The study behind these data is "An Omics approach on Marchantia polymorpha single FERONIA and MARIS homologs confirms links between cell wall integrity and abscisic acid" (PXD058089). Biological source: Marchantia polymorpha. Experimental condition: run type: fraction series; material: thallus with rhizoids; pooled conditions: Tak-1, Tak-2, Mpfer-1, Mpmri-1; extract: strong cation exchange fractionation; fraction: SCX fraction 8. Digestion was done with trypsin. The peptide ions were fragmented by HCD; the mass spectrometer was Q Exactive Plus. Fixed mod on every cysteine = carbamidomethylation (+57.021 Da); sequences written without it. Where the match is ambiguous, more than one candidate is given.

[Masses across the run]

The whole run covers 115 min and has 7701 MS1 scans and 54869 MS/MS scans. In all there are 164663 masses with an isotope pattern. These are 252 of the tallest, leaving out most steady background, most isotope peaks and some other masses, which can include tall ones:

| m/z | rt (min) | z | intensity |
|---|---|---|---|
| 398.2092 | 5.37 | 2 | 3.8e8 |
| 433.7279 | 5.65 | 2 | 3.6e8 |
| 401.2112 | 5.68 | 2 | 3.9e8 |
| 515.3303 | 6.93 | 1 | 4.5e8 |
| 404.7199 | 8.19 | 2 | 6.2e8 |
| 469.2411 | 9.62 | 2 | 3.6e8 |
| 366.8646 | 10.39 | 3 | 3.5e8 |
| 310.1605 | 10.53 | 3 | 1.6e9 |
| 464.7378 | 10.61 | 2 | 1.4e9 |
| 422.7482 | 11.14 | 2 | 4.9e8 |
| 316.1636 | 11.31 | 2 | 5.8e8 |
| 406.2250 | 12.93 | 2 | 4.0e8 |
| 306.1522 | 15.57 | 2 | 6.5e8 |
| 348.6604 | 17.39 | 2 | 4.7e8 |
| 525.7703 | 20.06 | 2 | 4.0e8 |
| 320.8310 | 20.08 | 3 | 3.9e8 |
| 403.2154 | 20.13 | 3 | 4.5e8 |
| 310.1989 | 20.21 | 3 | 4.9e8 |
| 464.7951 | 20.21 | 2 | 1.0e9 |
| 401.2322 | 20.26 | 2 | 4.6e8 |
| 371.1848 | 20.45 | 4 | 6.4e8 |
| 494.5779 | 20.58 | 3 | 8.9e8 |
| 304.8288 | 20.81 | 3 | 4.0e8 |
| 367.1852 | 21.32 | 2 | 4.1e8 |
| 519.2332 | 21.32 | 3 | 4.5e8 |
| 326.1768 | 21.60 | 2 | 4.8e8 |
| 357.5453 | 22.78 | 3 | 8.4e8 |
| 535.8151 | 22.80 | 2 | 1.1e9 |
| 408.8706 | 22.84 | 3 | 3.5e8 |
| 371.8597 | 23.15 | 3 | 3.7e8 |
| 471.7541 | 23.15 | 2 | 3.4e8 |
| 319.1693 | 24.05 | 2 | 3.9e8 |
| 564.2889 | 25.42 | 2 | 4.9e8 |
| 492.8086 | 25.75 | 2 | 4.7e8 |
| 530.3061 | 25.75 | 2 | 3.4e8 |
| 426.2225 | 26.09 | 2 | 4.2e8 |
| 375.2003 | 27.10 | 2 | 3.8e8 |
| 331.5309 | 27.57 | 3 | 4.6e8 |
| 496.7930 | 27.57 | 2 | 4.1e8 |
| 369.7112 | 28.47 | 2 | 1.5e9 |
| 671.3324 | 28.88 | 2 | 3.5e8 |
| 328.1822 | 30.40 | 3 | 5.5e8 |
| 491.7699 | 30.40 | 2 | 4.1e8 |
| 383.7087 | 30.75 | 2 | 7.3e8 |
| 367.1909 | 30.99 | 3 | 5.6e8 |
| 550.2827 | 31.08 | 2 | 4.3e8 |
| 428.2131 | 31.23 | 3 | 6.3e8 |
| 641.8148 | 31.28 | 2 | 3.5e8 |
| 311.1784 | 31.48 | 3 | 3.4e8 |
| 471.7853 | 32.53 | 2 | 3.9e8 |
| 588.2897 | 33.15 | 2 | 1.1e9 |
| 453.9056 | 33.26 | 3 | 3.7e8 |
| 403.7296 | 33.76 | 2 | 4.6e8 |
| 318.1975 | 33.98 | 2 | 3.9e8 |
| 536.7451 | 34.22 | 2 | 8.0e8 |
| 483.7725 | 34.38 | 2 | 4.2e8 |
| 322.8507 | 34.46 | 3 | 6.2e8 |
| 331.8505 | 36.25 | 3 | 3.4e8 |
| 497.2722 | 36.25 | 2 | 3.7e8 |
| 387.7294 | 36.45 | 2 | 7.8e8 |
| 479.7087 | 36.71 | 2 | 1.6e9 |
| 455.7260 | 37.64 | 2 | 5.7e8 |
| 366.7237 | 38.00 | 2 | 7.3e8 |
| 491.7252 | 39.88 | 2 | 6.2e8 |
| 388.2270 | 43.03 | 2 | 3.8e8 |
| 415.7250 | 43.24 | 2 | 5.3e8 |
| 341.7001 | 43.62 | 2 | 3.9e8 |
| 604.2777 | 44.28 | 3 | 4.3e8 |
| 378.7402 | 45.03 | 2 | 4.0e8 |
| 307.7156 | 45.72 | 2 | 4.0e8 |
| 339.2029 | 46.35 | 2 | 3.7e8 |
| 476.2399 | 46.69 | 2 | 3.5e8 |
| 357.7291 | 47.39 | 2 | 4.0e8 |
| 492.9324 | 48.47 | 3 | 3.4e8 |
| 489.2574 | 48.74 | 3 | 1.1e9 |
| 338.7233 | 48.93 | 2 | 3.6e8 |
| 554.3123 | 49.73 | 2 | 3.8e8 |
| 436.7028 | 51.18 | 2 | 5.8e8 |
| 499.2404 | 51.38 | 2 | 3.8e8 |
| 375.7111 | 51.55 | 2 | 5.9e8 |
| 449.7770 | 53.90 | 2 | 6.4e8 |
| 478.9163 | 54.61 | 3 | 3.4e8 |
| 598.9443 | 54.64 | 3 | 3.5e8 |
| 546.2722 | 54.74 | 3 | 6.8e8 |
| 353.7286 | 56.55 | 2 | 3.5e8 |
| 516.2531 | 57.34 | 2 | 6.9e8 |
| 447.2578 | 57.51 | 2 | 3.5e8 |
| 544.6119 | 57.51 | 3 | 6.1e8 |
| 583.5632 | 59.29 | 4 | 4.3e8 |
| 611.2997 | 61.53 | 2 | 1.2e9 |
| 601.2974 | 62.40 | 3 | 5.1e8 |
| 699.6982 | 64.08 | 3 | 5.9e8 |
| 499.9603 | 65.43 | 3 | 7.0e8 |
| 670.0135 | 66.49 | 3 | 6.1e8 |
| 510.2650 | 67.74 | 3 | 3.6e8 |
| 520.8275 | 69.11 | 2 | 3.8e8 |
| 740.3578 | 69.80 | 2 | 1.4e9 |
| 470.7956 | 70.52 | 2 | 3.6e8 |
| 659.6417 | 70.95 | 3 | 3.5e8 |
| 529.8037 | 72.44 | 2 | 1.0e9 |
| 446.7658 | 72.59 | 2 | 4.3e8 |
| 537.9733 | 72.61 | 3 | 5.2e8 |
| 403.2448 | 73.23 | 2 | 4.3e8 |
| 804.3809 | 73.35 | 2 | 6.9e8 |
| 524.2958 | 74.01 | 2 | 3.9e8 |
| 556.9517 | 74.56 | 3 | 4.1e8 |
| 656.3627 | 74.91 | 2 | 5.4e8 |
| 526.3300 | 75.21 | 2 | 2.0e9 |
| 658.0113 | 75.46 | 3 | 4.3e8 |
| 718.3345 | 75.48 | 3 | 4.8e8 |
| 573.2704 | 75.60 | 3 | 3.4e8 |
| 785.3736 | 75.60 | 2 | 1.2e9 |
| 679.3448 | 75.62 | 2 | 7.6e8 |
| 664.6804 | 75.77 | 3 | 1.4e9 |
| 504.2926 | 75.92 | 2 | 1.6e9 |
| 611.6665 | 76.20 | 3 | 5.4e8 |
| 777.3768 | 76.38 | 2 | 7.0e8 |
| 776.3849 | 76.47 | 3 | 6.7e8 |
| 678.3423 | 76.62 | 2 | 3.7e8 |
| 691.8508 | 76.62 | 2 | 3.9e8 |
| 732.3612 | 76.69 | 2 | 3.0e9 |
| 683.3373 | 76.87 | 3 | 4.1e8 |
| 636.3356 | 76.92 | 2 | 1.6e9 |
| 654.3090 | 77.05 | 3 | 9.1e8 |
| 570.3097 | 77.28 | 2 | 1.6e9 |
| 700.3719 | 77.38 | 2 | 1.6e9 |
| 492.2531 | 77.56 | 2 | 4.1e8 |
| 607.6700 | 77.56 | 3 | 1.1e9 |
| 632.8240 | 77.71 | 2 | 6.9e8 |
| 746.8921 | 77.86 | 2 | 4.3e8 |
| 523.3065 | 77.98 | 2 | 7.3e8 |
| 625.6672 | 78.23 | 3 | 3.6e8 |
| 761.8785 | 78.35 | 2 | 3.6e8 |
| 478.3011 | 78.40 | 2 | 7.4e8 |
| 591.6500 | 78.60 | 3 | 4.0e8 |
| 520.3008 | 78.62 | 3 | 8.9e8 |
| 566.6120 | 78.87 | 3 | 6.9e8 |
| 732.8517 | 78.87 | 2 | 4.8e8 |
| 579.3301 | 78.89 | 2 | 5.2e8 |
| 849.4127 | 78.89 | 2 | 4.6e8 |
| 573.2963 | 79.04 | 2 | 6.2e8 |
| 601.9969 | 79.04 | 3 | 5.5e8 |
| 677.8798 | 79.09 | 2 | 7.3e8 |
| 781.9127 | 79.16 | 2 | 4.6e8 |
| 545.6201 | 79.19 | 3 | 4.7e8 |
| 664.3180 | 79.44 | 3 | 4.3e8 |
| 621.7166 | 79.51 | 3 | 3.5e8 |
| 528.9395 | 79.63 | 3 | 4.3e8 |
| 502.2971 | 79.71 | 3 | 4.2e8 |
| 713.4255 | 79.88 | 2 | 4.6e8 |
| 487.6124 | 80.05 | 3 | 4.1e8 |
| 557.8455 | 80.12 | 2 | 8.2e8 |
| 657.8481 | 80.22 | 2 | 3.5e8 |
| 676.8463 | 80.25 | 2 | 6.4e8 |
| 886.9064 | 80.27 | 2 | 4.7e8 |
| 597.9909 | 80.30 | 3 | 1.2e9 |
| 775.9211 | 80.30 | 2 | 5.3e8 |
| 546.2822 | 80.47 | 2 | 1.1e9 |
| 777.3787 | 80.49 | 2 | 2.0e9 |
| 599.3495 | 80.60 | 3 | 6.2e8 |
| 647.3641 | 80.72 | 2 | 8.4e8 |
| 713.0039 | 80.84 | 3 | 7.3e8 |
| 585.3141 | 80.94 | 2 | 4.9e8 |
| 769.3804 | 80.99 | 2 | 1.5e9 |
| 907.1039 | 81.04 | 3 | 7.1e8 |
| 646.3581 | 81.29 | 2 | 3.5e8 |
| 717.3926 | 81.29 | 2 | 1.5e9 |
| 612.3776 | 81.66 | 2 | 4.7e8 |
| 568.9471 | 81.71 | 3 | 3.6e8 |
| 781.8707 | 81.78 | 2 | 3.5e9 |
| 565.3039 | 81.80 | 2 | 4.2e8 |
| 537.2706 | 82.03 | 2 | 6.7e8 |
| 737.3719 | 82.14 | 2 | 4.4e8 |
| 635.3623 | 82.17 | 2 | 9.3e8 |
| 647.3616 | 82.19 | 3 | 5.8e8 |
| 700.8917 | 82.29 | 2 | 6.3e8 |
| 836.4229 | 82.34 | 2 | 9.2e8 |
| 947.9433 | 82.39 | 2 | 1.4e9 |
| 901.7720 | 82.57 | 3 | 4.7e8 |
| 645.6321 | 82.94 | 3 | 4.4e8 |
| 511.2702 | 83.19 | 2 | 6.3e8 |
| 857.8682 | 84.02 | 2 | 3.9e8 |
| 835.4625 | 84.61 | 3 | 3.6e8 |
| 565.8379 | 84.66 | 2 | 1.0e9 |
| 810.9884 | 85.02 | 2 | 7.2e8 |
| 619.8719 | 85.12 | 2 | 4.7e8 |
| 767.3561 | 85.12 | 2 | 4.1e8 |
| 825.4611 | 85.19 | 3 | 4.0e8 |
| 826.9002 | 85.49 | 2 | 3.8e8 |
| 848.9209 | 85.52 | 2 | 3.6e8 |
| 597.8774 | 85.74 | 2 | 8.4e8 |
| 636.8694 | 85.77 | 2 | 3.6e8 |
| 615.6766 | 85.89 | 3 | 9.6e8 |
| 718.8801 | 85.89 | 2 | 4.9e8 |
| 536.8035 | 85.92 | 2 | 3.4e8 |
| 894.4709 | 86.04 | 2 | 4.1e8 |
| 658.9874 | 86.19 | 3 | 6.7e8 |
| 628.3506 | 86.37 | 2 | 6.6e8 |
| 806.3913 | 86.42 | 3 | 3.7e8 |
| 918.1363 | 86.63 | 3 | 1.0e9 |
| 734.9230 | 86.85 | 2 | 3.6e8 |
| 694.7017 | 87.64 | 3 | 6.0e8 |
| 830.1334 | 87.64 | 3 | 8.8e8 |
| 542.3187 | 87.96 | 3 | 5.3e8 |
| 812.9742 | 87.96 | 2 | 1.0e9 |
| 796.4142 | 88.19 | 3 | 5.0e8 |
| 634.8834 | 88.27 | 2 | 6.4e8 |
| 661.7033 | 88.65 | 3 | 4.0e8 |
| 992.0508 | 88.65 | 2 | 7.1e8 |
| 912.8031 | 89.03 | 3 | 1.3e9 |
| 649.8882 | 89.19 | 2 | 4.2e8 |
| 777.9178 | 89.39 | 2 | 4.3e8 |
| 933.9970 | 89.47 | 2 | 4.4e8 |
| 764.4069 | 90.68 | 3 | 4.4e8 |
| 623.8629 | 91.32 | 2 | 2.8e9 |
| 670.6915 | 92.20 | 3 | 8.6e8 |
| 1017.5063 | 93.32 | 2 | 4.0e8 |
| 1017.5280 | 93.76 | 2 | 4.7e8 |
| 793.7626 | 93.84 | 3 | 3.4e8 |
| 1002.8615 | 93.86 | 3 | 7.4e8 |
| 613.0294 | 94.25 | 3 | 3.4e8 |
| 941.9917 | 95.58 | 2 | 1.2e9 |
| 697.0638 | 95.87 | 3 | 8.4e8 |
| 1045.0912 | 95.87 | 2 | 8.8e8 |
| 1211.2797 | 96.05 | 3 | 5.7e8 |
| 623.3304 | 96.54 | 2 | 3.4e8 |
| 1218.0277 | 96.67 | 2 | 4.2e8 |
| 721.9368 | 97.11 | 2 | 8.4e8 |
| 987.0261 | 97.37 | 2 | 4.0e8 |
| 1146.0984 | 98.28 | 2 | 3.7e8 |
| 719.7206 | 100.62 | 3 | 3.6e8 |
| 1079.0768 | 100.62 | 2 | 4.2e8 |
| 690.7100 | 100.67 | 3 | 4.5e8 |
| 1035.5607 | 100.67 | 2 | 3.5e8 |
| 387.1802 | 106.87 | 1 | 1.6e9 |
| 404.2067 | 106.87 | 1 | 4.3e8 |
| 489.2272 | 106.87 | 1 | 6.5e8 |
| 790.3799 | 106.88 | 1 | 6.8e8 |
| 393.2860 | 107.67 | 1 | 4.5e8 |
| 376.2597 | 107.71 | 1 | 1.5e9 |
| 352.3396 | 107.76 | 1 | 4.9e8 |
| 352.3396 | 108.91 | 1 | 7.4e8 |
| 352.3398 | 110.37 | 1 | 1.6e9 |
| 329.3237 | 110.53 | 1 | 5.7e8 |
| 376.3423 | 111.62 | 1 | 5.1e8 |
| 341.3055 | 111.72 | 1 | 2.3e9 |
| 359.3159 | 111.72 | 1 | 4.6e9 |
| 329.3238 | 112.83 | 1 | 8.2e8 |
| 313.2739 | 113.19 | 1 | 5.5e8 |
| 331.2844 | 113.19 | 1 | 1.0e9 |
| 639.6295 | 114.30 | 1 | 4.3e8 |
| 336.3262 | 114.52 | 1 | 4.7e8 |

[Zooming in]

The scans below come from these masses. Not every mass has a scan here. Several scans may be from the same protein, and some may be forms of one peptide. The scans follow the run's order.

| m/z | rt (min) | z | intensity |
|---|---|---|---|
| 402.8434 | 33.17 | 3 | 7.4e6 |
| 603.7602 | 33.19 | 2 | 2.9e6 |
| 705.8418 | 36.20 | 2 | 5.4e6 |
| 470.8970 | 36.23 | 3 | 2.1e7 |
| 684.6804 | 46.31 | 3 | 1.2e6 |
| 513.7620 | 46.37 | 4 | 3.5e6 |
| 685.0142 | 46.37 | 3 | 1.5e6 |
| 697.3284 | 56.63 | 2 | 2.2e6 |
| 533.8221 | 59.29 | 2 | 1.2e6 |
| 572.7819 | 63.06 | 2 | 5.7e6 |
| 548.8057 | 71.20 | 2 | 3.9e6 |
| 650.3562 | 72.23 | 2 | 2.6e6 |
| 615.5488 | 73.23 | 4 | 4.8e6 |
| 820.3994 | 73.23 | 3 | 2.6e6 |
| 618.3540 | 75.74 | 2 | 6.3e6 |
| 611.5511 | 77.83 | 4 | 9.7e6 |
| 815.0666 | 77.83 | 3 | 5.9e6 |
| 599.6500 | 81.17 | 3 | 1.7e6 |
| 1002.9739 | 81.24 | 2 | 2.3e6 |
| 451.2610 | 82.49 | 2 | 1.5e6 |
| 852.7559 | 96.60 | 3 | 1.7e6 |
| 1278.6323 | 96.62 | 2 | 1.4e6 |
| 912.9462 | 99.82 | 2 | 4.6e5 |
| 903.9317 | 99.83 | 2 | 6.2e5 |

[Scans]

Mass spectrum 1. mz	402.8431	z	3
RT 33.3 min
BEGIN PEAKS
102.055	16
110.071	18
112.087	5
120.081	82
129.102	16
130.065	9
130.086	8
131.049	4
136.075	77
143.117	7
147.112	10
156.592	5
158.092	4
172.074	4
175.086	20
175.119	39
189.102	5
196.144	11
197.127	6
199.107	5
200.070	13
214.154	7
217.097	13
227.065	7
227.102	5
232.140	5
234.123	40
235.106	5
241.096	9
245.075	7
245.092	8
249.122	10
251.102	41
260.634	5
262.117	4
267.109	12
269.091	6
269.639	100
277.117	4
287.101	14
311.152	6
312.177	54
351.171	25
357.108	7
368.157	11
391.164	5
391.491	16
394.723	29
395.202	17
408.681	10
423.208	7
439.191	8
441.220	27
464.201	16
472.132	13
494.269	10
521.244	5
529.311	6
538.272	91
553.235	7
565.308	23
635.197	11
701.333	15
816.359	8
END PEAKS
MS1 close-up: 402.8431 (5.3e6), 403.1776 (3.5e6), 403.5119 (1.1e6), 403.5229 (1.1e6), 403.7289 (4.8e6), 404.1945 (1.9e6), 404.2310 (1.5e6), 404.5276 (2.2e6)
Putative peptide: NFEDYPEHR
Confidence in the match: very strong
Ions assigned: 175.119 is y1, 312.177 is y2, 156.592 is y2++, 441.220 is y3, 538.272 is y4, 269.639 is y4++, 701.333 is y5, 351.171 is y5++, 816.359 is y6, 408.681 is y6++, 262.117 is b2, 391.164 is b3, 158.092 is y1-NH3, 423.208 is y3-H2O, 521.244 is y4-NH3, 260.634 is y4-H2O++, 464.201 is y7-H2O++, 245.092 is b2-NH3, 234.123 is a2, 199.107 is internal PE-CO, 227.065 is internal ED-H2O, 227.102 is internal PE, 245.075 is internal ED, 249.122 is internal FE-CO, 267.109 is internal EH, 277.117 is internal FE, 102.055 is imm E, 110.071 is imm H, 112.087 is imm R-NH3, 120.081 is imm F, 136.075 is imm Y

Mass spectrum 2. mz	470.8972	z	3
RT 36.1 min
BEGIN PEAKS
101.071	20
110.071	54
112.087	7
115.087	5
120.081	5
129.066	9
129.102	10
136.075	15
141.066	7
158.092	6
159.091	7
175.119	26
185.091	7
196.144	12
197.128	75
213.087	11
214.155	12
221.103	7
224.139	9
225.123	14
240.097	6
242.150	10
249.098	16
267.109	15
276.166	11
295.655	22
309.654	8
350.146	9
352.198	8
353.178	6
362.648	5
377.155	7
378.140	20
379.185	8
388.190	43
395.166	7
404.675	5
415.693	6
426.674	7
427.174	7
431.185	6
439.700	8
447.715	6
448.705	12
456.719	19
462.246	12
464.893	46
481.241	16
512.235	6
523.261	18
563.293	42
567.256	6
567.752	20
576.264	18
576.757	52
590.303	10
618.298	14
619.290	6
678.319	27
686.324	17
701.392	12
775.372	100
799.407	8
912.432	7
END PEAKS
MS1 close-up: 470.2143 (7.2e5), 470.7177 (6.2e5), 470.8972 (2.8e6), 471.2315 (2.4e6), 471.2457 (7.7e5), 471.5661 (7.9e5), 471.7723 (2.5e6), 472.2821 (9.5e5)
Putative peptide: QLQEHPDTWTR
Confidence in the match: very strong
Ions assigned: 175.119 is y1, 276.166 is y2, 462.246 is y3, 563.293 is y4, 678.319 is y5, 775.372 is y6, 388.190 is y6++, 912.432 is y7, 456.719 is y7++, 242.150 is b2, 158.092 is y1-NH3, 379.185 is y6-H2O++, 447.715 is y7-H2O++, 512.235 is y8-H2O++, 576.264 is y9-H2O++, 576.757 is y9-NH3++, 224.139 is b2-H2O, 225.123 is b2-NH3, 352.198 is b3-H2O, 353.178 is b3-NH3, 481.241 is b4-H2O, 618.298 is b5-H2O, 309.654 is b5-H2O++, 415.693 is b7-H2O++, 101.071 is a1, 214.155 is a2, 464.893 is prec-H2O+++, 185.091 is internal PD-CO, 213.087 is internal PD, 249.098 is internal EH-H2O, 267.109 is internal EH, 350.146 is internal HPD, 377.155 is internal QEH-H2O, 395.166 is internal QEH, 110.071 is imm H, 112.087 is imm R-NH3, 159.091 is imm W

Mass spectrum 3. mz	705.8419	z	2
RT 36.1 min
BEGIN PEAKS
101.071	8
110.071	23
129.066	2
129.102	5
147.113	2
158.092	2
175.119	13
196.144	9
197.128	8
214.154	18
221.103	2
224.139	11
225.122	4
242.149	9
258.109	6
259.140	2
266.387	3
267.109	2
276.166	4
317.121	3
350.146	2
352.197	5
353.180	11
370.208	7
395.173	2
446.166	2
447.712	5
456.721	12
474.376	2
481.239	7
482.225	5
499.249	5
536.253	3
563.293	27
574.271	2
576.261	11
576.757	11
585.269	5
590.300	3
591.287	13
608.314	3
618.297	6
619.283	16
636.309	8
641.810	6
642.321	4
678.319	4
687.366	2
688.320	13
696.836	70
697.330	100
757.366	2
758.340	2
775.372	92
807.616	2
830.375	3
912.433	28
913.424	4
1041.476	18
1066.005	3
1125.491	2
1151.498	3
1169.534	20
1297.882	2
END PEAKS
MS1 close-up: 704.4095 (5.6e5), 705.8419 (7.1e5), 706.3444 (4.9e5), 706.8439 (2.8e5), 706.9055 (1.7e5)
The same neutral mass as scan 2, in a different charge state and at about the same time. The peaks in common include that scan's b2, y1, y2, y4, y5, y6, y7 and y7++.
Putative peptide: QLQEHPDTWTR
Confidence in the match: very strong
Ions assigned: 175.119 is y1, 276.166 is y2, 563.293 is y4, 678.319 is y5, 775.372 is y6, 912.433 is y7, 456.721 is y7++, 1041.476 is y8, 1169.534 is y9, 585.269 is y9++, 641.810 is y10++, 242.149 is b2, 370.208 is b3, 499.249 is b4, 636.309 is b5, 158.092 is y1-NH3, 259.140 is y2-NH3, 757.366 is y6-H2O, 758.340 is y6-NH3, 447.712 is y7-H2O++, 576.261 is y9-H2O++, 576.757 is y9-NH3++, 224.139 is b2-H2O, 225.122 is b2-NH3, 352.197 is b3-H2O, 353.180 is b3-NH3, 481.239 is b4-H2O, 482.225 is b4-NH3, 618.297 is b5-H2O, 619.283 is b5-NH3, 830.375 is b7-H2O, 101.071 is a1, 214.154 is a2, 608.314 is a5, 696.836 is prec-H2O++, 697.330 is prec-NH3++, 258.109 is internal QE, 267.109 is internal EH, 350.146 is internal HPD, 110.071 is imm H

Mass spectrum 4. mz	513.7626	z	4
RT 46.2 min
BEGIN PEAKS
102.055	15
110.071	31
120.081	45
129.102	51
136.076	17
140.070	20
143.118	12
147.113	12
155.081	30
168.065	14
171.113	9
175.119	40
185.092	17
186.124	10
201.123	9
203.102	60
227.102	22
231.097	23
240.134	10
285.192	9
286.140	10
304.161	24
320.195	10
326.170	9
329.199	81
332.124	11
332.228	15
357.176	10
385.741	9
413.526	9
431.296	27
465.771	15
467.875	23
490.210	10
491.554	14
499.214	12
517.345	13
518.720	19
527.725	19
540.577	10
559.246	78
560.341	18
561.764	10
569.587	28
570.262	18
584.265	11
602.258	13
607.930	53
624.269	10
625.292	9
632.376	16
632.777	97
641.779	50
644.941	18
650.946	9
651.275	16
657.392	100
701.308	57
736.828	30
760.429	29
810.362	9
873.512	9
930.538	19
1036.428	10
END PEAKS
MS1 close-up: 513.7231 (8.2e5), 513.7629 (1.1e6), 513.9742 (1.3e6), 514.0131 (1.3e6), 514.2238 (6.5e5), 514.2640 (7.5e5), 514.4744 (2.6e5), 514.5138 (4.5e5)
Putative peptide: EKEEHSDAAGLDLPEVGKK
Confidence in the match: very strong
Ions assigned: 147.113 is y1, 332.228 is y3, 431.296 is y4, 560.341 is y5, 657.392 is y6, 329.199 is y6++, 385.741 is y7++, 499.214 is b9++, 527.725 is b10++, 584.265 is b11++, 641.779 is b12++, 129.102 is y1-H2O, 320.195 is y6-H2O++, 240.134 is b2-H2O, 185.092 is b3-H2O++, 490.210 is b9-H2O++, 1036.428 is b10-H2O, 518.720 is b10-H2O++, 632.777 is b12-H2O++, 102.055 is a1, 285.192 is internal VGK, 286.140 is internal GLD, 326.170 is internal DLP, 357.176 is internal AGLD, 110.071 is imm H

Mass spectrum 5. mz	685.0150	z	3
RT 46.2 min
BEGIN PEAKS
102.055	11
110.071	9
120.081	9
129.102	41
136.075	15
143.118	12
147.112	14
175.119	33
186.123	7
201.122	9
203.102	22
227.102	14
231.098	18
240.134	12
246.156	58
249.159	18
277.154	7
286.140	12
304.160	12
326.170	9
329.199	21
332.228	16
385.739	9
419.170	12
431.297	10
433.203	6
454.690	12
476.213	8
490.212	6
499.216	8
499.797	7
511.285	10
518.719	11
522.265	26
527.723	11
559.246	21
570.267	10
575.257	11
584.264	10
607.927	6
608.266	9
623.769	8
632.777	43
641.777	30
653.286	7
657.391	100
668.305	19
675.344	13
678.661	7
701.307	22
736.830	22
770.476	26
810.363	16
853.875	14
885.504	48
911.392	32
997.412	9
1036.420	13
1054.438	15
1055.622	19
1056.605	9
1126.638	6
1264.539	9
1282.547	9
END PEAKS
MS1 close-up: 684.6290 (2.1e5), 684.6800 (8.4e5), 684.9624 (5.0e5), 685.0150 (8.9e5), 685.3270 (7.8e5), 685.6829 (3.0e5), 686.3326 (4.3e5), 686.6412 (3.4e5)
Putative peptide: EKEEHSDAAGLDLPEVGKK selected as M+1
Confidence in the match: very strong
Ions assigned: 147.112 is y1, 332.228 is y3, 431.297 is y4, 657.391 is y6, 329.199 is y6++, 770.476 is y7, 385.739 is y7++, 885.504 is y8, 499.797 is y9++, 1126.638 is y11, 653.286 is b5, 997.412 is b9, 499.216 is b9++, 1054.438 is b10, 527.723 is b10++, 584.264 is b11++, 1282.547 is b12, 641.777 is b12++, 129.102 is y1-H2O, 240.134 is b2-H2O, 419.170 is b7-H2O++, 454.690 is b8-H2O++, 490.212 is b9-H2O++, 1036.420 is b10-H2O, 518.719 is b10-H2O++, 575.257 is b11-H2O++, 1264.539 is b12-H2O, 632.777 is b12-H2O++, 102.055 is a1, 186.123 is internal GK, 227.102 is internal PE, 286.140 is internal GLD, 326.170 is internal DLP, 511.285 is internal PEVGK, 110.071 is imm H

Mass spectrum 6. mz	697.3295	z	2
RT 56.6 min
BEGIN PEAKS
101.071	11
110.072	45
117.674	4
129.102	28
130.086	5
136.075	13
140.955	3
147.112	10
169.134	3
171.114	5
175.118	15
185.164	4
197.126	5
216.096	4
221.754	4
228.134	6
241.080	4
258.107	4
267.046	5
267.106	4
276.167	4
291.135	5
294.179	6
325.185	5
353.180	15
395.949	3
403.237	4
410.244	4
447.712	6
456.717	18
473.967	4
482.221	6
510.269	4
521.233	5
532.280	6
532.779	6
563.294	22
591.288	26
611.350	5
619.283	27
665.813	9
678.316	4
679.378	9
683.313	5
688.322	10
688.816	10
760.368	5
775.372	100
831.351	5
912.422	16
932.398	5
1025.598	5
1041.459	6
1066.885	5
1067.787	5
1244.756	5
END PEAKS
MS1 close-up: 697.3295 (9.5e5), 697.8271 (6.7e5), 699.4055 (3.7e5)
Against scan 3, this peptide measures about 17.02 Da lighter. Recurring here: scan 3's y1, y2, y4, y5, y6, y7, y7++ and y8. Moved by the same mass: that scan's b3 to 353.180, b4 to 482.221, b5 to 619.283.
Putative peptide: (-17.03)-QLQEHPDTWTR
Confidence in the match: very strong
Ions assigned: 175.118 is y1, 276.167 is y2, 563.294 is y4, 678.316 is y5, 775.372 is y6, 912.422 is y7, 456.717 is y7++, 1041.459 is y8, 521.233 is y8++, 353.180 is b3, 482.221 is b4, 619.283 is b5, 831.351 is b7, 932.398 is b8, 447.712 is y7-H2O++, 197.126 is a2, 325.185 is a3, 591.288 is a5, 688.322 is prec-H2O++, 688.816 is prec-NH3++, 258.107 is internal QE, 267.106 is internal EH, 101.071 is imm Q, 110.072 is imm H

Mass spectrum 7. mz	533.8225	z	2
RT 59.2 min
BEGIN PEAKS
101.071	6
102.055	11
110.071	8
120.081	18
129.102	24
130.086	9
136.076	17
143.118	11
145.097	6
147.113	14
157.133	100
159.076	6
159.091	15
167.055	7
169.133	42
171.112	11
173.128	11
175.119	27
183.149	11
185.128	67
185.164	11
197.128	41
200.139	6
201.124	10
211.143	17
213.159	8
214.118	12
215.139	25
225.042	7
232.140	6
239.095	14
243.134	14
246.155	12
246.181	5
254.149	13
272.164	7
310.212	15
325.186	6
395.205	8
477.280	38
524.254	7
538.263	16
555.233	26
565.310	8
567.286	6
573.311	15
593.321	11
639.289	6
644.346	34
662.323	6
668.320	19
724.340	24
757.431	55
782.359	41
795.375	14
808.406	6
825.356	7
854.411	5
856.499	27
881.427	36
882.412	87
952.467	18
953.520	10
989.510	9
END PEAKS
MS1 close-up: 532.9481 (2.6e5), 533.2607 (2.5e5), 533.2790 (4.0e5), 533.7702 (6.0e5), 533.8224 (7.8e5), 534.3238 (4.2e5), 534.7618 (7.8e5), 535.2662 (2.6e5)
Putative peptide: IPVLANGNIR
Confidence in the match: very strong
Ions assigned: 175.119 is y1, 573.311 is y5, 644.346 is y6, 757.431 is y7, 856.499 is y8, 477.280 is y9++, 211.143 is b2, 310.212 is b3, 183.149 is a2
Likely interfering peptide: IAVNICYGR, charge 2, m/z 533.28; its peaks: 185.128 is b2, 232.140 is y2, 395.205 is y3, 555.233 is y4, 668.320 is y5, 782.359 is y6, 881.427 is y7, 952.467 is y8

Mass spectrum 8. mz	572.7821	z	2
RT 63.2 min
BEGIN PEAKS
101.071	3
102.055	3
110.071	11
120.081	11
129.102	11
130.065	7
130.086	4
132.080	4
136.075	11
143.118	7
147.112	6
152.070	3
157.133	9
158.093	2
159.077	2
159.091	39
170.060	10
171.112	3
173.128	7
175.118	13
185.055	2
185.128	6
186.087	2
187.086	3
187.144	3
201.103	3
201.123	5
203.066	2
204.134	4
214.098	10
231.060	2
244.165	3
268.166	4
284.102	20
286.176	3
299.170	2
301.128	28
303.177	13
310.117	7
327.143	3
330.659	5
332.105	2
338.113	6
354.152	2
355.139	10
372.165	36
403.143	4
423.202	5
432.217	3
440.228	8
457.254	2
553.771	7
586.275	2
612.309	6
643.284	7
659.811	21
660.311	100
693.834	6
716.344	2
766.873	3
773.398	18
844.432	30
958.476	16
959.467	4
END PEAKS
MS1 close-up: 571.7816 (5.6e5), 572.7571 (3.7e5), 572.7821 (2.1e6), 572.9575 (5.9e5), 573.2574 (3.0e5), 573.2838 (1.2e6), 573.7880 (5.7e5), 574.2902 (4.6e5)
Putative peptide: WNALPMEQR
Confidence in the match: very strong
Ions assigned: 175.118 is y1, 303.177 is y2, 432.217 is y3, 660.311 is y5, 330.659 is y5++, 773.398 is y6, 844.432 is y7, 958.476 is y8, 301.128 is b2, 372.165 is b3, 158.093 is y1-NH3, 643.284 is y5-NH3, 284.102 is b2-NH3, 354.152 is b3-H2O, 355.139 is b3-NH3, 157.133 is internal AL-CO, 185.128 is internal AL, 186.087 is internal NA, 299.170 is internal NAL, 101.071 is imm Q, 102.055 is imm E, 159.091 is imm W

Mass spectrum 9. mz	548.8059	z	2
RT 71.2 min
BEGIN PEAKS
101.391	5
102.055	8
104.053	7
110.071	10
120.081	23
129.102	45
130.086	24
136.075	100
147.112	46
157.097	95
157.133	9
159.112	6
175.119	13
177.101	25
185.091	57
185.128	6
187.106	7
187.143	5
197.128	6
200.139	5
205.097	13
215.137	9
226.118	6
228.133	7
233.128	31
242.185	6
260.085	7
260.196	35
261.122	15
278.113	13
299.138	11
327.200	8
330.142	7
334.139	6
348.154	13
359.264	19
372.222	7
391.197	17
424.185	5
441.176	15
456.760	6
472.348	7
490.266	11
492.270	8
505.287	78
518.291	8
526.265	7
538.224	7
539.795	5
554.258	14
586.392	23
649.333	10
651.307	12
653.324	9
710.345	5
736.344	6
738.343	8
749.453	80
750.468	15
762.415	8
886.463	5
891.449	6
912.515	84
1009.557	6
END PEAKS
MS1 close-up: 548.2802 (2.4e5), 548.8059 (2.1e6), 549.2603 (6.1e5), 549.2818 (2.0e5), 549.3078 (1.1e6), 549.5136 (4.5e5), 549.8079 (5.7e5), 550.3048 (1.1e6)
Putative peptide: SPYYNIVLK
Confidence in the match: very strong
Ions assigned: 147.112 is y1, 260.196 is y2, 359.264 is y3, 472.348 is y4, 586.392 is y5, 749.453 is y6, 912.515 is y7, 456.760 is y7++, 505.287 is y8++, 185.091 is b2, 348.154 is b3, 738.343 is b6, 129.102 is y1-H2O, 130.086 is y1-NH3, 242.185 is y2-H2O, 330.142 is b3-H2O, 157.097 is a2, 710.345 is a6, 539.795 is prec-H2O++, 200.139 is internal NI-CO, 228.133 is internal NI, 233.128 is internal PY-CO, 261.122 is internal PY, 278.113 is internal YN, 327.200 is internal NIV, 391.197 is internal YNI, 424.185 is internal PYY, 441.176 is internal YYN, 490.266 is internal YNIV, 538.224 is internal PYYN, 554.258 is internal YYNI, 651.307 is internal PYYNI, 136.075 is imm Y

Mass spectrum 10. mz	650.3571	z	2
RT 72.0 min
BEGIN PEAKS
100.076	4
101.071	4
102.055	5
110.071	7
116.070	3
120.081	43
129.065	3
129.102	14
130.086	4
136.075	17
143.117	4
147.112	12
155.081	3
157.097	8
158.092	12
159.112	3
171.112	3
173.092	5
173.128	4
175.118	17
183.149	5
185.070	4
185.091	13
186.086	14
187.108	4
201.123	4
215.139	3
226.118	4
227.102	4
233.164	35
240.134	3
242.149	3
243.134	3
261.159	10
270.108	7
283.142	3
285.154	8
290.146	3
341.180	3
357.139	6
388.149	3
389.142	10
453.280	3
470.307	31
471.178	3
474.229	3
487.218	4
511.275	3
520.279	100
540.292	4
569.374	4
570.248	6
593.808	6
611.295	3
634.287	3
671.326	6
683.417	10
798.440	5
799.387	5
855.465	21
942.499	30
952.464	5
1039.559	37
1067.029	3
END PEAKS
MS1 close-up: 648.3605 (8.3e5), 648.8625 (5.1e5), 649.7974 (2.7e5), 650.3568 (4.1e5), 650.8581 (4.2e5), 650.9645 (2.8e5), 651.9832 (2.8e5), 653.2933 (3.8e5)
Putative peptide: LFPSGDNVPVVR
Confidence in the match: very strong
Ions assigned: 175.118 is y1, 470.307 is y4, 569.374 is y5, 683.417 is y6, 798.440 is y7, 855.465 is y8, 942.499 is y9, 520.279 is y10++, 593.808 is y11++, 261.159 is b2, 158.092 is y1-NH3, 453.280 is y4-NH3, 511.275 is y10-H2O++, 233.164 is a2, 157.097 is internal PS-CO, 185.091 is internal PS, 357.139 is internal PSGD, 471.178 is internal PSGDN, 570.248 is internal PSGDNV, 120.081 is imm F

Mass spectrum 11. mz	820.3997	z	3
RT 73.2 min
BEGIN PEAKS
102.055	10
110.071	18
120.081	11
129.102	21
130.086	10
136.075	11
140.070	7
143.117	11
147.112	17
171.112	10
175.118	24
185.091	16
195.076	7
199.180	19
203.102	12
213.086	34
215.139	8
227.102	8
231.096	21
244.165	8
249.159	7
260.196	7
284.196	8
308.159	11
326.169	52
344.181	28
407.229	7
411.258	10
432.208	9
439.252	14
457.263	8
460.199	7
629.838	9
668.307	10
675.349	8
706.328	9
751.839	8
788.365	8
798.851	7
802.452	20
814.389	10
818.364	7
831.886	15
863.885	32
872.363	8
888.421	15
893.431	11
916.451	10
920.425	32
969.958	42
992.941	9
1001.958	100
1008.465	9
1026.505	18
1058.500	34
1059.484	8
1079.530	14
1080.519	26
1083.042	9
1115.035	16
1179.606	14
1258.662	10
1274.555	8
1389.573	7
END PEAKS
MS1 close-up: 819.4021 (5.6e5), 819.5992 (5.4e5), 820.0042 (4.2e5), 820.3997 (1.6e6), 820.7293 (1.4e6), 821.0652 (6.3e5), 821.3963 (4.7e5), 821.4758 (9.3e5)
Putative peptide: ETLIYLSHLDHEDTEQQM(+15.99)LK
Confidence in the match: very strong
Ions assigned: 147.112 is y1, 260.196 is y2, 407.229 is y3, 893.431 is y7, 1008.465 is y8, 1274.555 is y10, 1389.573 is y11, 751.839 is y12++, 863.885 is y14++, 920.425 is y15++, 1001.958 is y16++, 1058.500 is y17++, 1115.035 is y18++, 231.096 is b2, 344.181 is b3, 457.263 is b4, 129.102 is y1-H2O, 130.086 is y1-NH3, 831.886 is y14-CH4SO++, 888.421 is y15-CH4SO++, 969.958 is y16-CH4SO++, 992.941 is y16-H2O++, 1026.505 is y17-CH4SO++, 1083.042 is y18-CH4SO++, 213.086 is b2-H2O, 326.169 is b3-H2O, 439.252 is b4-H2O, 102.055 is a1, 203.102 is a2, 814.389 is prec-H2O+++, 215.139 is internal TL, 110.071 is imm H, 136.075 is imm Y

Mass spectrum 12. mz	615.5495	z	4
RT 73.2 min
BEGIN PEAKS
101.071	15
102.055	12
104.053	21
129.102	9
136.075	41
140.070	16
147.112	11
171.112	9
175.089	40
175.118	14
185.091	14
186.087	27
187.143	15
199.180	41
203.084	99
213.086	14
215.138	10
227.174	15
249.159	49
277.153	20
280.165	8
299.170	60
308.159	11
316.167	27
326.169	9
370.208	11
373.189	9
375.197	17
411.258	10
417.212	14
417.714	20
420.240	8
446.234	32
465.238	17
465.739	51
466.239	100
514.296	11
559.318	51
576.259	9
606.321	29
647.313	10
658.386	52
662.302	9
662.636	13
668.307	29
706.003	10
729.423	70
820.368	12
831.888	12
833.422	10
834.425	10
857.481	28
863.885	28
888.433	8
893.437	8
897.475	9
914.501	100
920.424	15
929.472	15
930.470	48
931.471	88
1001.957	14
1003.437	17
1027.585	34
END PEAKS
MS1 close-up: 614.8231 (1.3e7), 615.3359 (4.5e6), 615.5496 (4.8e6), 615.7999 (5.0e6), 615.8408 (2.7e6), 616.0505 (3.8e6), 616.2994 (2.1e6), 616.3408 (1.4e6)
Same neutral mass as scan 11, in a different charge state and at about the same time. Shared peaks include that scan's y1, y7, y14++, y15++ and y16++.
Putative peptide: ETLIYLSHLDHEDTEQQM(+15.99)LK
Confidence in the match: strong
Ions assigned: 147.112 is y1, 893.437 is y7, 820.368 is y13++, 863.885 is y14++, 576.259 is y14+++, 920.424 is y15++, 1001.957 is y16++, 668.307 is y16+++, 706.003 is y17+++, 129.102 is y1-H2O, 831.888 is y14-CH4SO++, 888.433 is y15-CH4SO++, 213.086 is b2-H2O, 326.169 is b3-H2O, 102.055 is a1, 101.071 is imm Q, 104.053 is imm M, 136.075 is imm Y

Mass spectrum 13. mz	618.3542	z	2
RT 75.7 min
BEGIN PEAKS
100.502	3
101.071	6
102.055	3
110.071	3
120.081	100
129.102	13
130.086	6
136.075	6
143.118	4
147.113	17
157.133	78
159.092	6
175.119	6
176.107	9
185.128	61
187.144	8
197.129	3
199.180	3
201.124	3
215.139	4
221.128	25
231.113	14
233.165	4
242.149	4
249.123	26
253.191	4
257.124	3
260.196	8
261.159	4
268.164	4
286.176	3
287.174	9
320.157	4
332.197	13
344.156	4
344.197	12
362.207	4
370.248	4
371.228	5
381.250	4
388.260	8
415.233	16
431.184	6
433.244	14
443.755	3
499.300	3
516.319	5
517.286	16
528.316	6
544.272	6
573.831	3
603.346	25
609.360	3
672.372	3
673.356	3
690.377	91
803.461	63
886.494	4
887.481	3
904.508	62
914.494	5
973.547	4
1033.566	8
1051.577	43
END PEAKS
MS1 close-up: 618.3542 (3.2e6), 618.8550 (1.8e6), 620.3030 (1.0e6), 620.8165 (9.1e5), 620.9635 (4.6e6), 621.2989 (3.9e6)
Putative peptide: ALFTLSSQQLK
Confidence in the match: very strong
Ions assigned: 147.113 is y1, 260.196 is y2, 516.319 is y4, 603.346 is y5, 690.377 is y6, 803.461 is y7, 904.508 is y8, 1051.577 is y9, 185.128 is b2, 332.197 is b3, 433.244 is b4, 129.102 is y1-H2O, 130.086 is y1-NH3, 371.228 is y3-NH3, 672.372 is y6-H2O, 673.356 is y6-NH3, 886.494 is y8-H2O, 887.481 is y8-NH3, 443.755 is y8-H2O++, 1033.566 is y9-H2O, 517.286 is y9-H2O++, 573.831 is y10-H2O++, 415.233 is b4-H2O, 528.316 is b5-H2O, 157.133 is a2, 187.144 is internal TL-CO, 197.129 is internal TL-H2O, 201.124 is internal LS, 215.139 is internal TL, 221.128 is internal FT-CO, 231.113 is internal FT-H2O, 233.165 is internal LF-CO, 242.149 is internal QL, 249.123 is internal FT, 257.124 is internal QQ, 261.159 is internal LF, 344.156 is internal SQQ, 344.197 is internal LFT-H2O, 362.207 is internal LFT, 101.071 is imm Q, 120.081 is imm F

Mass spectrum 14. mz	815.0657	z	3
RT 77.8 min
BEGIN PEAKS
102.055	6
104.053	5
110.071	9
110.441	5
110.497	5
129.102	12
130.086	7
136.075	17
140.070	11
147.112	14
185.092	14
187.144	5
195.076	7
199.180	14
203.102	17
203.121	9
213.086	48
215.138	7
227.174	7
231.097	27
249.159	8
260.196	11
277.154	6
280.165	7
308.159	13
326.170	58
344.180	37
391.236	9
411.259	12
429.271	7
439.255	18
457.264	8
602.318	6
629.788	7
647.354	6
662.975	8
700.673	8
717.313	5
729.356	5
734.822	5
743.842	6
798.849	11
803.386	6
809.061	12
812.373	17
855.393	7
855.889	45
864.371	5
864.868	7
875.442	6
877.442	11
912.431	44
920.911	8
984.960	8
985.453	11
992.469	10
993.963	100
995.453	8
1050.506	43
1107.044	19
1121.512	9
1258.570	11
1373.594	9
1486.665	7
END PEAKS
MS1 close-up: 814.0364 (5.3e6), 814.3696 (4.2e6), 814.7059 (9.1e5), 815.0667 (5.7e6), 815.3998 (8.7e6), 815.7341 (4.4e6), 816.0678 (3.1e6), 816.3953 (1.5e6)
Relative to scan 12, this peptide measures about 15.99 Da lighter. The peaks in common include scan 12's y1. Moved by the same mass, divided by the ion's charge: that scan's y7 to 877.442, y13++ to 812.373, y14++ to 855.889, y15++ to 912.431, y16++ to 993.963.
Putative peptide: ETLIYLSHLDHEDTEQQMLK
Confidence in the match: very strong
Ions assigned: 147.112 is y1, 260.196 is y2, 391.236 is y3, 647.354 is y5, 877.442 is y7, 992.469 is y8, 1121.512 is y9, 1258.570 is y10, 629.788 is y10++, 1373.594 is y11, 743.842 is y12++, 812.373 is y13++, 855.889 is y14++, 912.431 is y15++, 993.963 is y16++, 1050.506 is y17++, 700.673 is y17+++, 1107.044 is y18++, 231.097 is b2, 344.180 is b3, 457.264 is b4, 129.102 is y1-H2O, 130.086 is y1-NH3, 984.960 is y16-H2O++, 985.453 is y16-NH3++, 213.086 is b2-H2O, 326.170 is b3-H2O, 439.255 is b4-H2O, 602.318 is b5-H2O, 102.055 is a1, 203.102 is a2, 429.271 is a4, 809.061 is prec-H2O+++, 187.144 is internal TL-CO, 199.180 is internal LI-CO, 215.138 is internal TL, 227.174 is internal LI, 249.159 is internal IY-CO, 277.154 is internal IY, 104.053 is imm M, 110.071 is imm H, 136.075 is imm Y

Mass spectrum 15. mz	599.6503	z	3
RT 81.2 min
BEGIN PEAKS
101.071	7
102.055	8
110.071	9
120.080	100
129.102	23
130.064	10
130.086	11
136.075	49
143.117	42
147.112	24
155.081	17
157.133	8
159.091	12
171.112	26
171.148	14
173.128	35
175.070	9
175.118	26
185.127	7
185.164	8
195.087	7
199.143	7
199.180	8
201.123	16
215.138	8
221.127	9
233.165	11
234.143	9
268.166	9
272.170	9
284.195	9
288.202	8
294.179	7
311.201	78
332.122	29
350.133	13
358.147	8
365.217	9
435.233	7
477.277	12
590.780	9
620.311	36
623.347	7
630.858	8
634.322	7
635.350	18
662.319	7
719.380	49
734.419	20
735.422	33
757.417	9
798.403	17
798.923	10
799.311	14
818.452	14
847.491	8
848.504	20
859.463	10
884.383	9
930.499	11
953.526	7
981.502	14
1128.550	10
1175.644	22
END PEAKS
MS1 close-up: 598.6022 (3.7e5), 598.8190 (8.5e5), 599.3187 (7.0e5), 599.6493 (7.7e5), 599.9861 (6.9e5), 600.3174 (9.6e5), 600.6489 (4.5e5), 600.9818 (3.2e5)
Putative peptide: AVIASNIM(+15.99)YVVGQYPR
Confidence in the match: very strong
Ions assigned: 175.118 is y1, 272.170 is y2, 435.233 is y3, 620.311 is y5, 719.380 is y6, 818.452 is y7, 981.502 is y8, 1128.550 is y9, 171.112 is b2, 284.195 is b3, 143.117 is a2, 101.071 is imm Q, 136.075 is imm Y

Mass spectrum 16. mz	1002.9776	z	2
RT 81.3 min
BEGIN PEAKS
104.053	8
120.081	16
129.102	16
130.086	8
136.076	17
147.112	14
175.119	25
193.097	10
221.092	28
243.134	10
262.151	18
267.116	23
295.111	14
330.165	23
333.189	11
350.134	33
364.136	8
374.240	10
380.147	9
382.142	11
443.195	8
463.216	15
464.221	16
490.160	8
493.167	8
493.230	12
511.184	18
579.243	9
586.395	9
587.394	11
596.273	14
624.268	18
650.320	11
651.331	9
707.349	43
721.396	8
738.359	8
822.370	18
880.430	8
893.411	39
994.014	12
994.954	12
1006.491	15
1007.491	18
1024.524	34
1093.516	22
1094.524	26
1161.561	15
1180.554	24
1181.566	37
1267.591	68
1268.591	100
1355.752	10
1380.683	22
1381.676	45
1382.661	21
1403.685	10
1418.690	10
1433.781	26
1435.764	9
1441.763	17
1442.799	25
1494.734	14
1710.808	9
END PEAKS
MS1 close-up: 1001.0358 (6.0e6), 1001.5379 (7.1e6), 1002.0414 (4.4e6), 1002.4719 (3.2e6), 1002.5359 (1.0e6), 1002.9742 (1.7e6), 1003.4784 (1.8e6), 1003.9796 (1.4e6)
Putative peptide: MYSELISSSIADGGPYASR selected as M+1
Confidence in the match: very strong
Ions assigned: 175.119 is y1, 262.151 is y2, 333.189 is y3, 650.320 is y6, 707.349 is y7, 822.370 is y8, 893.411 is y9, 1006.491 is y10, 1093.516 is y11, 1180.554 is y12, 1267.591 is y13, 1380.683 is y14, 295.111 is b2, 382.142 is b3, 511.184 is b4, 624.268 is b5, 364.136 is b3-H2O, 493.167 is b4-H2O, 267.116 is a2, 596.273 is a5, 330.165 is internal SEL, 380.147 is internal YSE, 493.230 is internal YSEL, 104.053 is imm M, 136.076 is imm Y, 1007.491 is y10 13C, 1094.524 is y11 13C, 1181.566 is y12 13C, 1268.591 is y13 13C, 1381.676 is y14 13C

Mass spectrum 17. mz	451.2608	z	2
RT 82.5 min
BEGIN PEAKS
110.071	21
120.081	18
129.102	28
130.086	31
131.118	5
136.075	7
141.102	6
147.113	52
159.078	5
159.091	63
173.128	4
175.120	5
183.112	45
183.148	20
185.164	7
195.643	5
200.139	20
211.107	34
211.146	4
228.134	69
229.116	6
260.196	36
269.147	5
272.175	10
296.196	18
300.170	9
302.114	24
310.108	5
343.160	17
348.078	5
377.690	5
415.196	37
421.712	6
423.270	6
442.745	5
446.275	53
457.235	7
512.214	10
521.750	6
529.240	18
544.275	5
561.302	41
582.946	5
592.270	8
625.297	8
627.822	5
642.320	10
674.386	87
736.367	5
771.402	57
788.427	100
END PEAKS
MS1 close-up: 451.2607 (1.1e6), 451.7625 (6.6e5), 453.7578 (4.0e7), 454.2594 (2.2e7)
Putative peptide: LNLDWLK
Confidence in the match: very strong
Ions assigned: 147.113 is y1, 260.196 is y2, 446.275 is y3, 561.302 is y4, 674.386 is y5, 788.427 is y6, 228.134 is b2, 642.320 is b5, 129.102 is y1-H2O, 130.086 is y1-NH3, 544.275 is y4-NH3, 771.402 is y6-NH3, 211.107 is b2-NH3, 625.297 is b5-NH3, 200.139 is a2, 442.745 is prec-NH3++, 229.116 is internal LD, 272.175 is internal WL-CO, 300.170 is internal WL, 302.114 is internal DW, 343.160 is internal NLD, 415.196 is internal LDW, 529.240 is internal NLDW, 159.091 is imm W

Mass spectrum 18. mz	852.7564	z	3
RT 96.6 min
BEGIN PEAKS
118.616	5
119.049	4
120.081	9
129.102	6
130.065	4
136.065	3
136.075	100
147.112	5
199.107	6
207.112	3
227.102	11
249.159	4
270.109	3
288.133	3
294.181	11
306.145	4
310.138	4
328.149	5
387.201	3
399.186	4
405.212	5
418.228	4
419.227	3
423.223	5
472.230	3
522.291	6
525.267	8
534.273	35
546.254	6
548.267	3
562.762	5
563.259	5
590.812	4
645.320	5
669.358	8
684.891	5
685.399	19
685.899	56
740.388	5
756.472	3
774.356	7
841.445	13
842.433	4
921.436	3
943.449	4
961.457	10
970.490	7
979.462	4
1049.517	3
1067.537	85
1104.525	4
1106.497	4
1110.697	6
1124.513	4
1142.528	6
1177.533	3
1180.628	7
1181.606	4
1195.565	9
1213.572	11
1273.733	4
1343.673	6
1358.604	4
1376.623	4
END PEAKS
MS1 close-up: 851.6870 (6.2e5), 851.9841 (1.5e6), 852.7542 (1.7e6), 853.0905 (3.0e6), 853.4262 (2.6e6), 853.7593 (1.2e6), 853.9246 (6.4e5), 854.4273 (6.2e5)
Putative peptide: FGTVLDSGTTYAYLPETAFVEFK
Confidence in the match: very strong
Ions assigned: 147.112 is y1, 294.181 is y2, 423.223 is y3, 522.291 is y4, 669.358 is y5, 740.388 is y6, 841.445 is y7, 970.490 is y8, 1067.537 is y9, 534.273 is y9++, 1180.628 is y10, 590.812 is y10++, 1343.673 is y11, 306.145 is b3, 405.212 is b4, 979.462 is b10, 1142.528 is b11, 1213.572 is b12, 1376.623 is b13, 129.102 is y1-H2O, 1049.517 is y9-H2O, 525.267 is y9-H2O++, 288.133 is b3-H2O, 387.201 is b4-H2O, 961.457 is b10-H2O, 1124.513 is b11-H2O, 1195.565 is b12-H2O, 1358.604 is b13-H2O, 199.107 is internal PE-CO, 227.102 is internal PE, 310.138 is internal PET-H2O, 328.149 is internal PET, 399.186 is internal PETA, 419.227 is internal TAFV, 546.254 is internal PETAF, 645.320 is internal PETAFV, 120.081 is imm F, 136.075 is imm Y

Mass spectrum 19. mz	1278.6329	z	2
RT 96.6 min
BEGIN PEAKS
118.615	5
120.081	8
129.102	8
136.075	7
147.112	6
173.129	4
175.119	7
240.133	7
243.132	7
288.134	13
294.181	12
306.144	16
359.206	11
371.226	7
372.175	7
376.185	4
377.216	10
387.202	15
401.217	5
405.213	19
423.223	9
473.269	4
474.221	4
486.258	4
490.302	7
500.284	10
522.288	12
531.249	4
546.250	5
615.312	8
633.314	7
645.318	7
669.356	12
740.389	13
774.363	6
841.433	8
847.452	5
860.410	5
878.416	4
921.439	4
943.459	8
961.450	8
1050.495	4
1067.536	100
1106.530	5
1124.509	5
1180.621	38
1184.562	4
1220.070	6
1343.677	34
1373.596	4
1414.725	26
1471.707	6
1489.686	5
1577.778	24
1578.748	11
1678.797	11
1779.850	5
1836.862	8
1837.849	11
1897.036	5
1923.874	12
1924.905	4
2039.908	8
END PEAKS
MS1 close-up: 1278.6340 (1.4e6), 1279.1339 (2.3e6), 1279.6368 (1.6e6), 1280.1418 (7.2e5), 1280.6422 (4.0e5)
Same neutral mass as scan 18, in a different charge state and at about the same time. The peaks in common include scan 18's y3, y4, y5, y6, y7, y9, y10 and y11.
Putative peptide: FGTVLDSGTTYAYLPETAFVEFK
Confidence in the match: very strong
Ions assigned: 147.112 is y1, 294.181 is y2, 423.223 is y3, 522.288 is y4, 669.356 is y5, 740.389 is y6, 841.433 is y7, 1067.536 is y9, 1180.621 is y10, 1343.677 is y11, 1414.725 is y12, 1577.778 is y13, 1678.797 is y14, 1779.850 is y15, 1836.862 is y16, 306.144 is b3, 405.213 is b4, 633.314 is b6, 878.416 is b9, 1489.686 is b14, 129.102 is y1-H2O, 1050.495 is y9-NH3, 288.134 is b3-H2O, 387.202 is b4-H2O, 500.284 is b5-H2O, 615.312 is b6-H2O, 860.410 is b9-H2O, 961.450 is b10-H2O, 1124.509 is b11-H2O, 1471.707 is b14-H2O, 377.216 is a4, 371.226 is internal GTVL, 376.185 is internal FVE, 546.250 is internal PETAF, 645.318 is internal PETAFV, 120.081 is imm F, 136.075 is imm Y

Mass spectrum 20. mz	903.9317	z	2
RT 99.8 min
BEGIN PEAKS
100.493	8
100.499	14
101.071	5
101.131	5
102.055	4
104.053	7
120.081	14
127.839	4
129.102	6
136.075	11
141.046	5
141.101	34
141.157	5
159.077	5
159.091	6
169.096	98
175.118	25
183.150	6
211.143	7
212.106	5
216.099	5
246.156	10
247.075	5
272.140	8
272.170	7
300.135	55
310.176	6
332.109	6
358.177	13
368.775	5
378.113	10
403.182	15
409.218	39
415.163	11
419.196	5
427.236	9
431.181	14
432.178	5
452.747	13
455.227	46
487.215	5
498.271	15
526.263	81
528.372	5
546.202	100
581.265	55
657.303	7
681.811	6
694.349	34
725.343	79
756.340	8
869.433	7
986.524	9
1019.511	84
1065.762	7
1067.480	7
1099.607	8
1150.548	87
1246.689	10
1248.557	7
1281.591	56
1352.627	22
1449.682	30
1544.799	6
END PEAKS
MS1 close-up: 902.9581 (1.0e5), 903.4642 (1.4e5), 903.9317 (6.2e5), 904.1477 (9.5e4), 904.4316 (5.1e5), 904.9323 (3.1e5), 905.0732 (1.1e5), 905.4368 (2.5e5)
Putative peptide: (-17.03)-QFVPAMMDPILGDYAR
Confidence in the match: very strong
Ions assigned: 175.118 is y1, 246.156 is y2, 409.218 is y3, 581.265 is y5, 694.349 is y6, 452.747 is y8++, 1019.511 is y9, 1150.548 is y10, 1281.591 is y11, 1352.627 is y12, 1449.682 is y13, 725.343 is y13++, 358.177 is b3, 455.227 is b4, 526.263 is b5, 657.303 is b6, 498.271 is a5, 141.101 is internal PA-CO, 169.096 is internal PA, 183.150 is internal PI-CO, 211.143 is internal PI, 247.075 is internal MD, 300.135 is internal PAM, 378.113 is internal MMD, 546.202 is internal PAMMD, 101.071 is imm Q, 104.053 is imm M, 120.081 is imm F, 136.075 is imm Y

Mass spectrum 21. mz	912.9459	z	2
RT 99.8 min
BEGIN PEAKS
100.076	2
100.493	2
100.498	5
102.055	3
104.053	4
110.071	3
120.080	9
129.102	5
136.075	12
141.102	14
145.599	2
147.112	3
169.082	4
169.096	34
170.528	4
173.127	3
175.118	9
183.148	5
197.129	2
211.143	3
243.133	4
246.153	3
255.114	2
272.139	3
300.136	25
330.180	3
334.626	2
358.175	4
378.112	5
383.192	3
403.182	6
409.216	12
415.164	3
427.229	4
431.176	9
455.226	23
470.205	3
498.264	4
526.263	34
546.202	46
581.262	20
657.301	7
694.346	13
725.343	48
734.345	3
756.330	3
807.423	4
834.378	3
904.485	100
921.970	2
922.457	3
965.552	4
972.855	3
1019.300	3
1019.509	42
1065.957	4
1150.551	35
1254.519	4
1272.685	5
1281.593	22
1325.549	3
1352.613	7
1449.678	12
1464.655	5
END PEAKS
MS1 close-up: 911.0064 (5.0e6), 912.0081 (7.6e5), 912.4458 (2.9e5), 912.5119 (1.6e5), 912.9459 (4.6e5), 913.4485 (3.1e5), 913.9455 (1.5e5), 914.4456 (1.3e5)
Putative peptide: QFVPAMMDPILGDYAR selected as M+1
Confidence in the match: very strong
Ions assigned: 175.118 is y1, 246.153 is y2, 409.216 is y3, 581.262 is y5, 694.346 is y6, 807.423 is y7, 904.485 is y8, 1019.509 is y9, 1150.551 is y10, 1281.593 is y11, 1352.613 is y12, 1449.678 is y13, 725.343 is y13++, 358.175 is b3-NH3, 455.226 is b4-NH3, 526.263 is b5-NH3, 657.301 is b6-NH3, 141.102 is internal PA-CO, 169.096 is internal PA, 183.148 is internal PI-CO, 197.129 is internal VP, 211.143 is internal PI, 300.136 is internal PAM, 378.112 is internal MMD, 431.176 is internal PAMM, 546.202 is internal PAMMD, 104.053 is imm M, 120.080 is imm F, 136.075 is imm Y

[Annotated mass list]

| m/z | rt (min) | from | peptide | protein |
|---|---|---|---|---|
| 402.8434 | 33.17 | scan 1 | NFEDYPEHR | Importin N-terminal domain-containing protein (A0AAF6BVX9) |
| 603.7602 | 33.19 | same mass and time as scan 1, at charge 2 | NFEDYPEHR | Importin N-terminal domain-containing protein (A0AAF6BVX9) |
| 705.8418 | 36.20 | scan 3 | QLQEHPDTWTR | Importin N-terminal domain-containing protein (A0AAF6BVX9) |
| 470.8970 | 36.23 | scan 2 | QLQEHPDTWTR | Importin N-terminal domain-containing protein (A0AAF6BVX9) |
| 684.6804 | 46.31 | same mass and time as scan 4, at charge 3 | EKEEHSDAAGLDLPEVGKK | DUF676 domain-containing protein (A0A176VXQ8) |
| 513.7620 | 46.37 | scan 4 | EKEEHSDAAGLDLPEVGKK | DUF676 domain-containing protein (A0A176VXQ8) |
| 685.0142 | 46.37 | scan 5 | EKEEHSDAAGLDLPEVGKK selected as M+1 | DUF676 domain-containing protein (A0A176VXQ8) |
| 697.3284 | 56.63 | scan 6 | (-17.03)-QLQEHPDTWTR | Importin N-terminal domain-containing protein (A0AAF6BVX9) |
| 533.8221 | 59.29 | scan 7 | IPVLANGNIR | tRNA-dihydrouridine(16/17) synthase [NAD(P)(+)] (A0A176WED4) |
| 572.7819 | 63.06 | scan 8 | WNALPMEQR | Importin N-terminal domain-containing protein (A0AAF6BVX9) |
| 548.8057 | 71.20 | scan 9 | SPYYNIVLK | Peptidase A1 domain-containing protein (A0A176WCP1) |
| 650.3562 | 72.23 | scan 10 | LFPSGDNVPVVR | DUF676 domain-containing protein (A0A176VXQ8) |
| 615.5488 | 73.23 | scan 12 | ETLIYLSHLDHEDTEQQM(+15.99)LK | Importin N-terminal domain-containing protein (A0AAF6BVX9) |
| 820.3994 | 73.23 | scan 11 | ETLIYLSHLDHEDTEQQM(+15.99)LK | Importin N-terminal domain-containing protein (A0AAF6BVX9) |
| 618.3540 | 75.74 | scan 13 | ALFTLSSQQLK | Importin N-terminal domain-containing protein (A0AAF6BVX9) |
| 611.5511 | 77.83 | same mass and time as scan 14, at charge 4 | ETLIYLSHLDHEDTEQQMLK | Importin N-terminal domain-containing protein (A0AAF6BVX9) |
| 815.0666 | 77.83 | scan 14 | ETLIYLSHLDHEDTEQQMLK | Importin N-terminal domain-containing protein (A0AAF6BVX9) |
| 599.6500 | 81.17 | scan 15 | AVIASNIM(+15.99)YVVGQYPR | Importin N-terminal domain-containing protein (A0AAF6BVX9) |
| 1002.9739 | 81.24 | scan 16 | MYSELISSSIADGGPYASR selected as M+1 | Importin N-terminal domain-containing protein (A0AAF6BVX9) |
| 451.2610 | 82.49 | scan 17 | LNLDWLK | tRNA-dihydrouridine(16/17) synthase [NAD(P)(+)] (A0A176WED4) |
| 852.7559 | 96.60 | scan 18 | FGTVLDSGTTYAYLPETAFVEFK | Peptidase A1 domain-containing protein (A0A176WCP1) |
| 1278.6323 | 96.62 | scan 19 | FGTVLDSGTTYAYLPETAFVEFK | Peptidase A1 domain-containing protein (A0A176WCP1) |
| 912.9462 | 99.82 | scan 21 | QFVPAMMDPILGDYAR selected as M+1 | Importin N-terminal domain-containing protein (A0AAF6BVX9) |
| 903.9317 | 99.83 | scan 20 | (-17.03)-QFVPAMMDPILGDYAR | Importin N-terminal domain-containing protein (A0AAF6BVX9) |

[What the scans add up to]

- Scans 1, 2, 3, 6, 8, 11, 12, 13, 14, 15, 16, 20 and 21: 8 peptides of Importin N-terminal domain-containing protein (Mp_7g03970, A0AAF6BVX9). These scans cover residues 42-52, 81-89, 461-480, 540-555, 725-743, 777-792, 839-847 and 864-874 of its 1075 residues.
- Scans 4, 5 and 10: 2 peptides of DUF676 domain-containing protein (AXG93_2036s1030, A0A176VXQ8). These scans cover residues 192-203 and 305-323 of its 375 residues.
- Scans 7 and 17: 2 peptides of tRNA-dihydrouridine(16/17) synthase [NAD(P)(+)] (AXG93_3415s1300, A0A176WED4). These scans cover residues 421-430 and 548-554 of its 630 residues.
- Scans 9, 18 and 19: 2 peptides of Peptidase A1 domain-containing protein (AXG93_2018s1550, A0A176WCP1). These scans cover residues 365-373 and 393-415 of its 751 residues.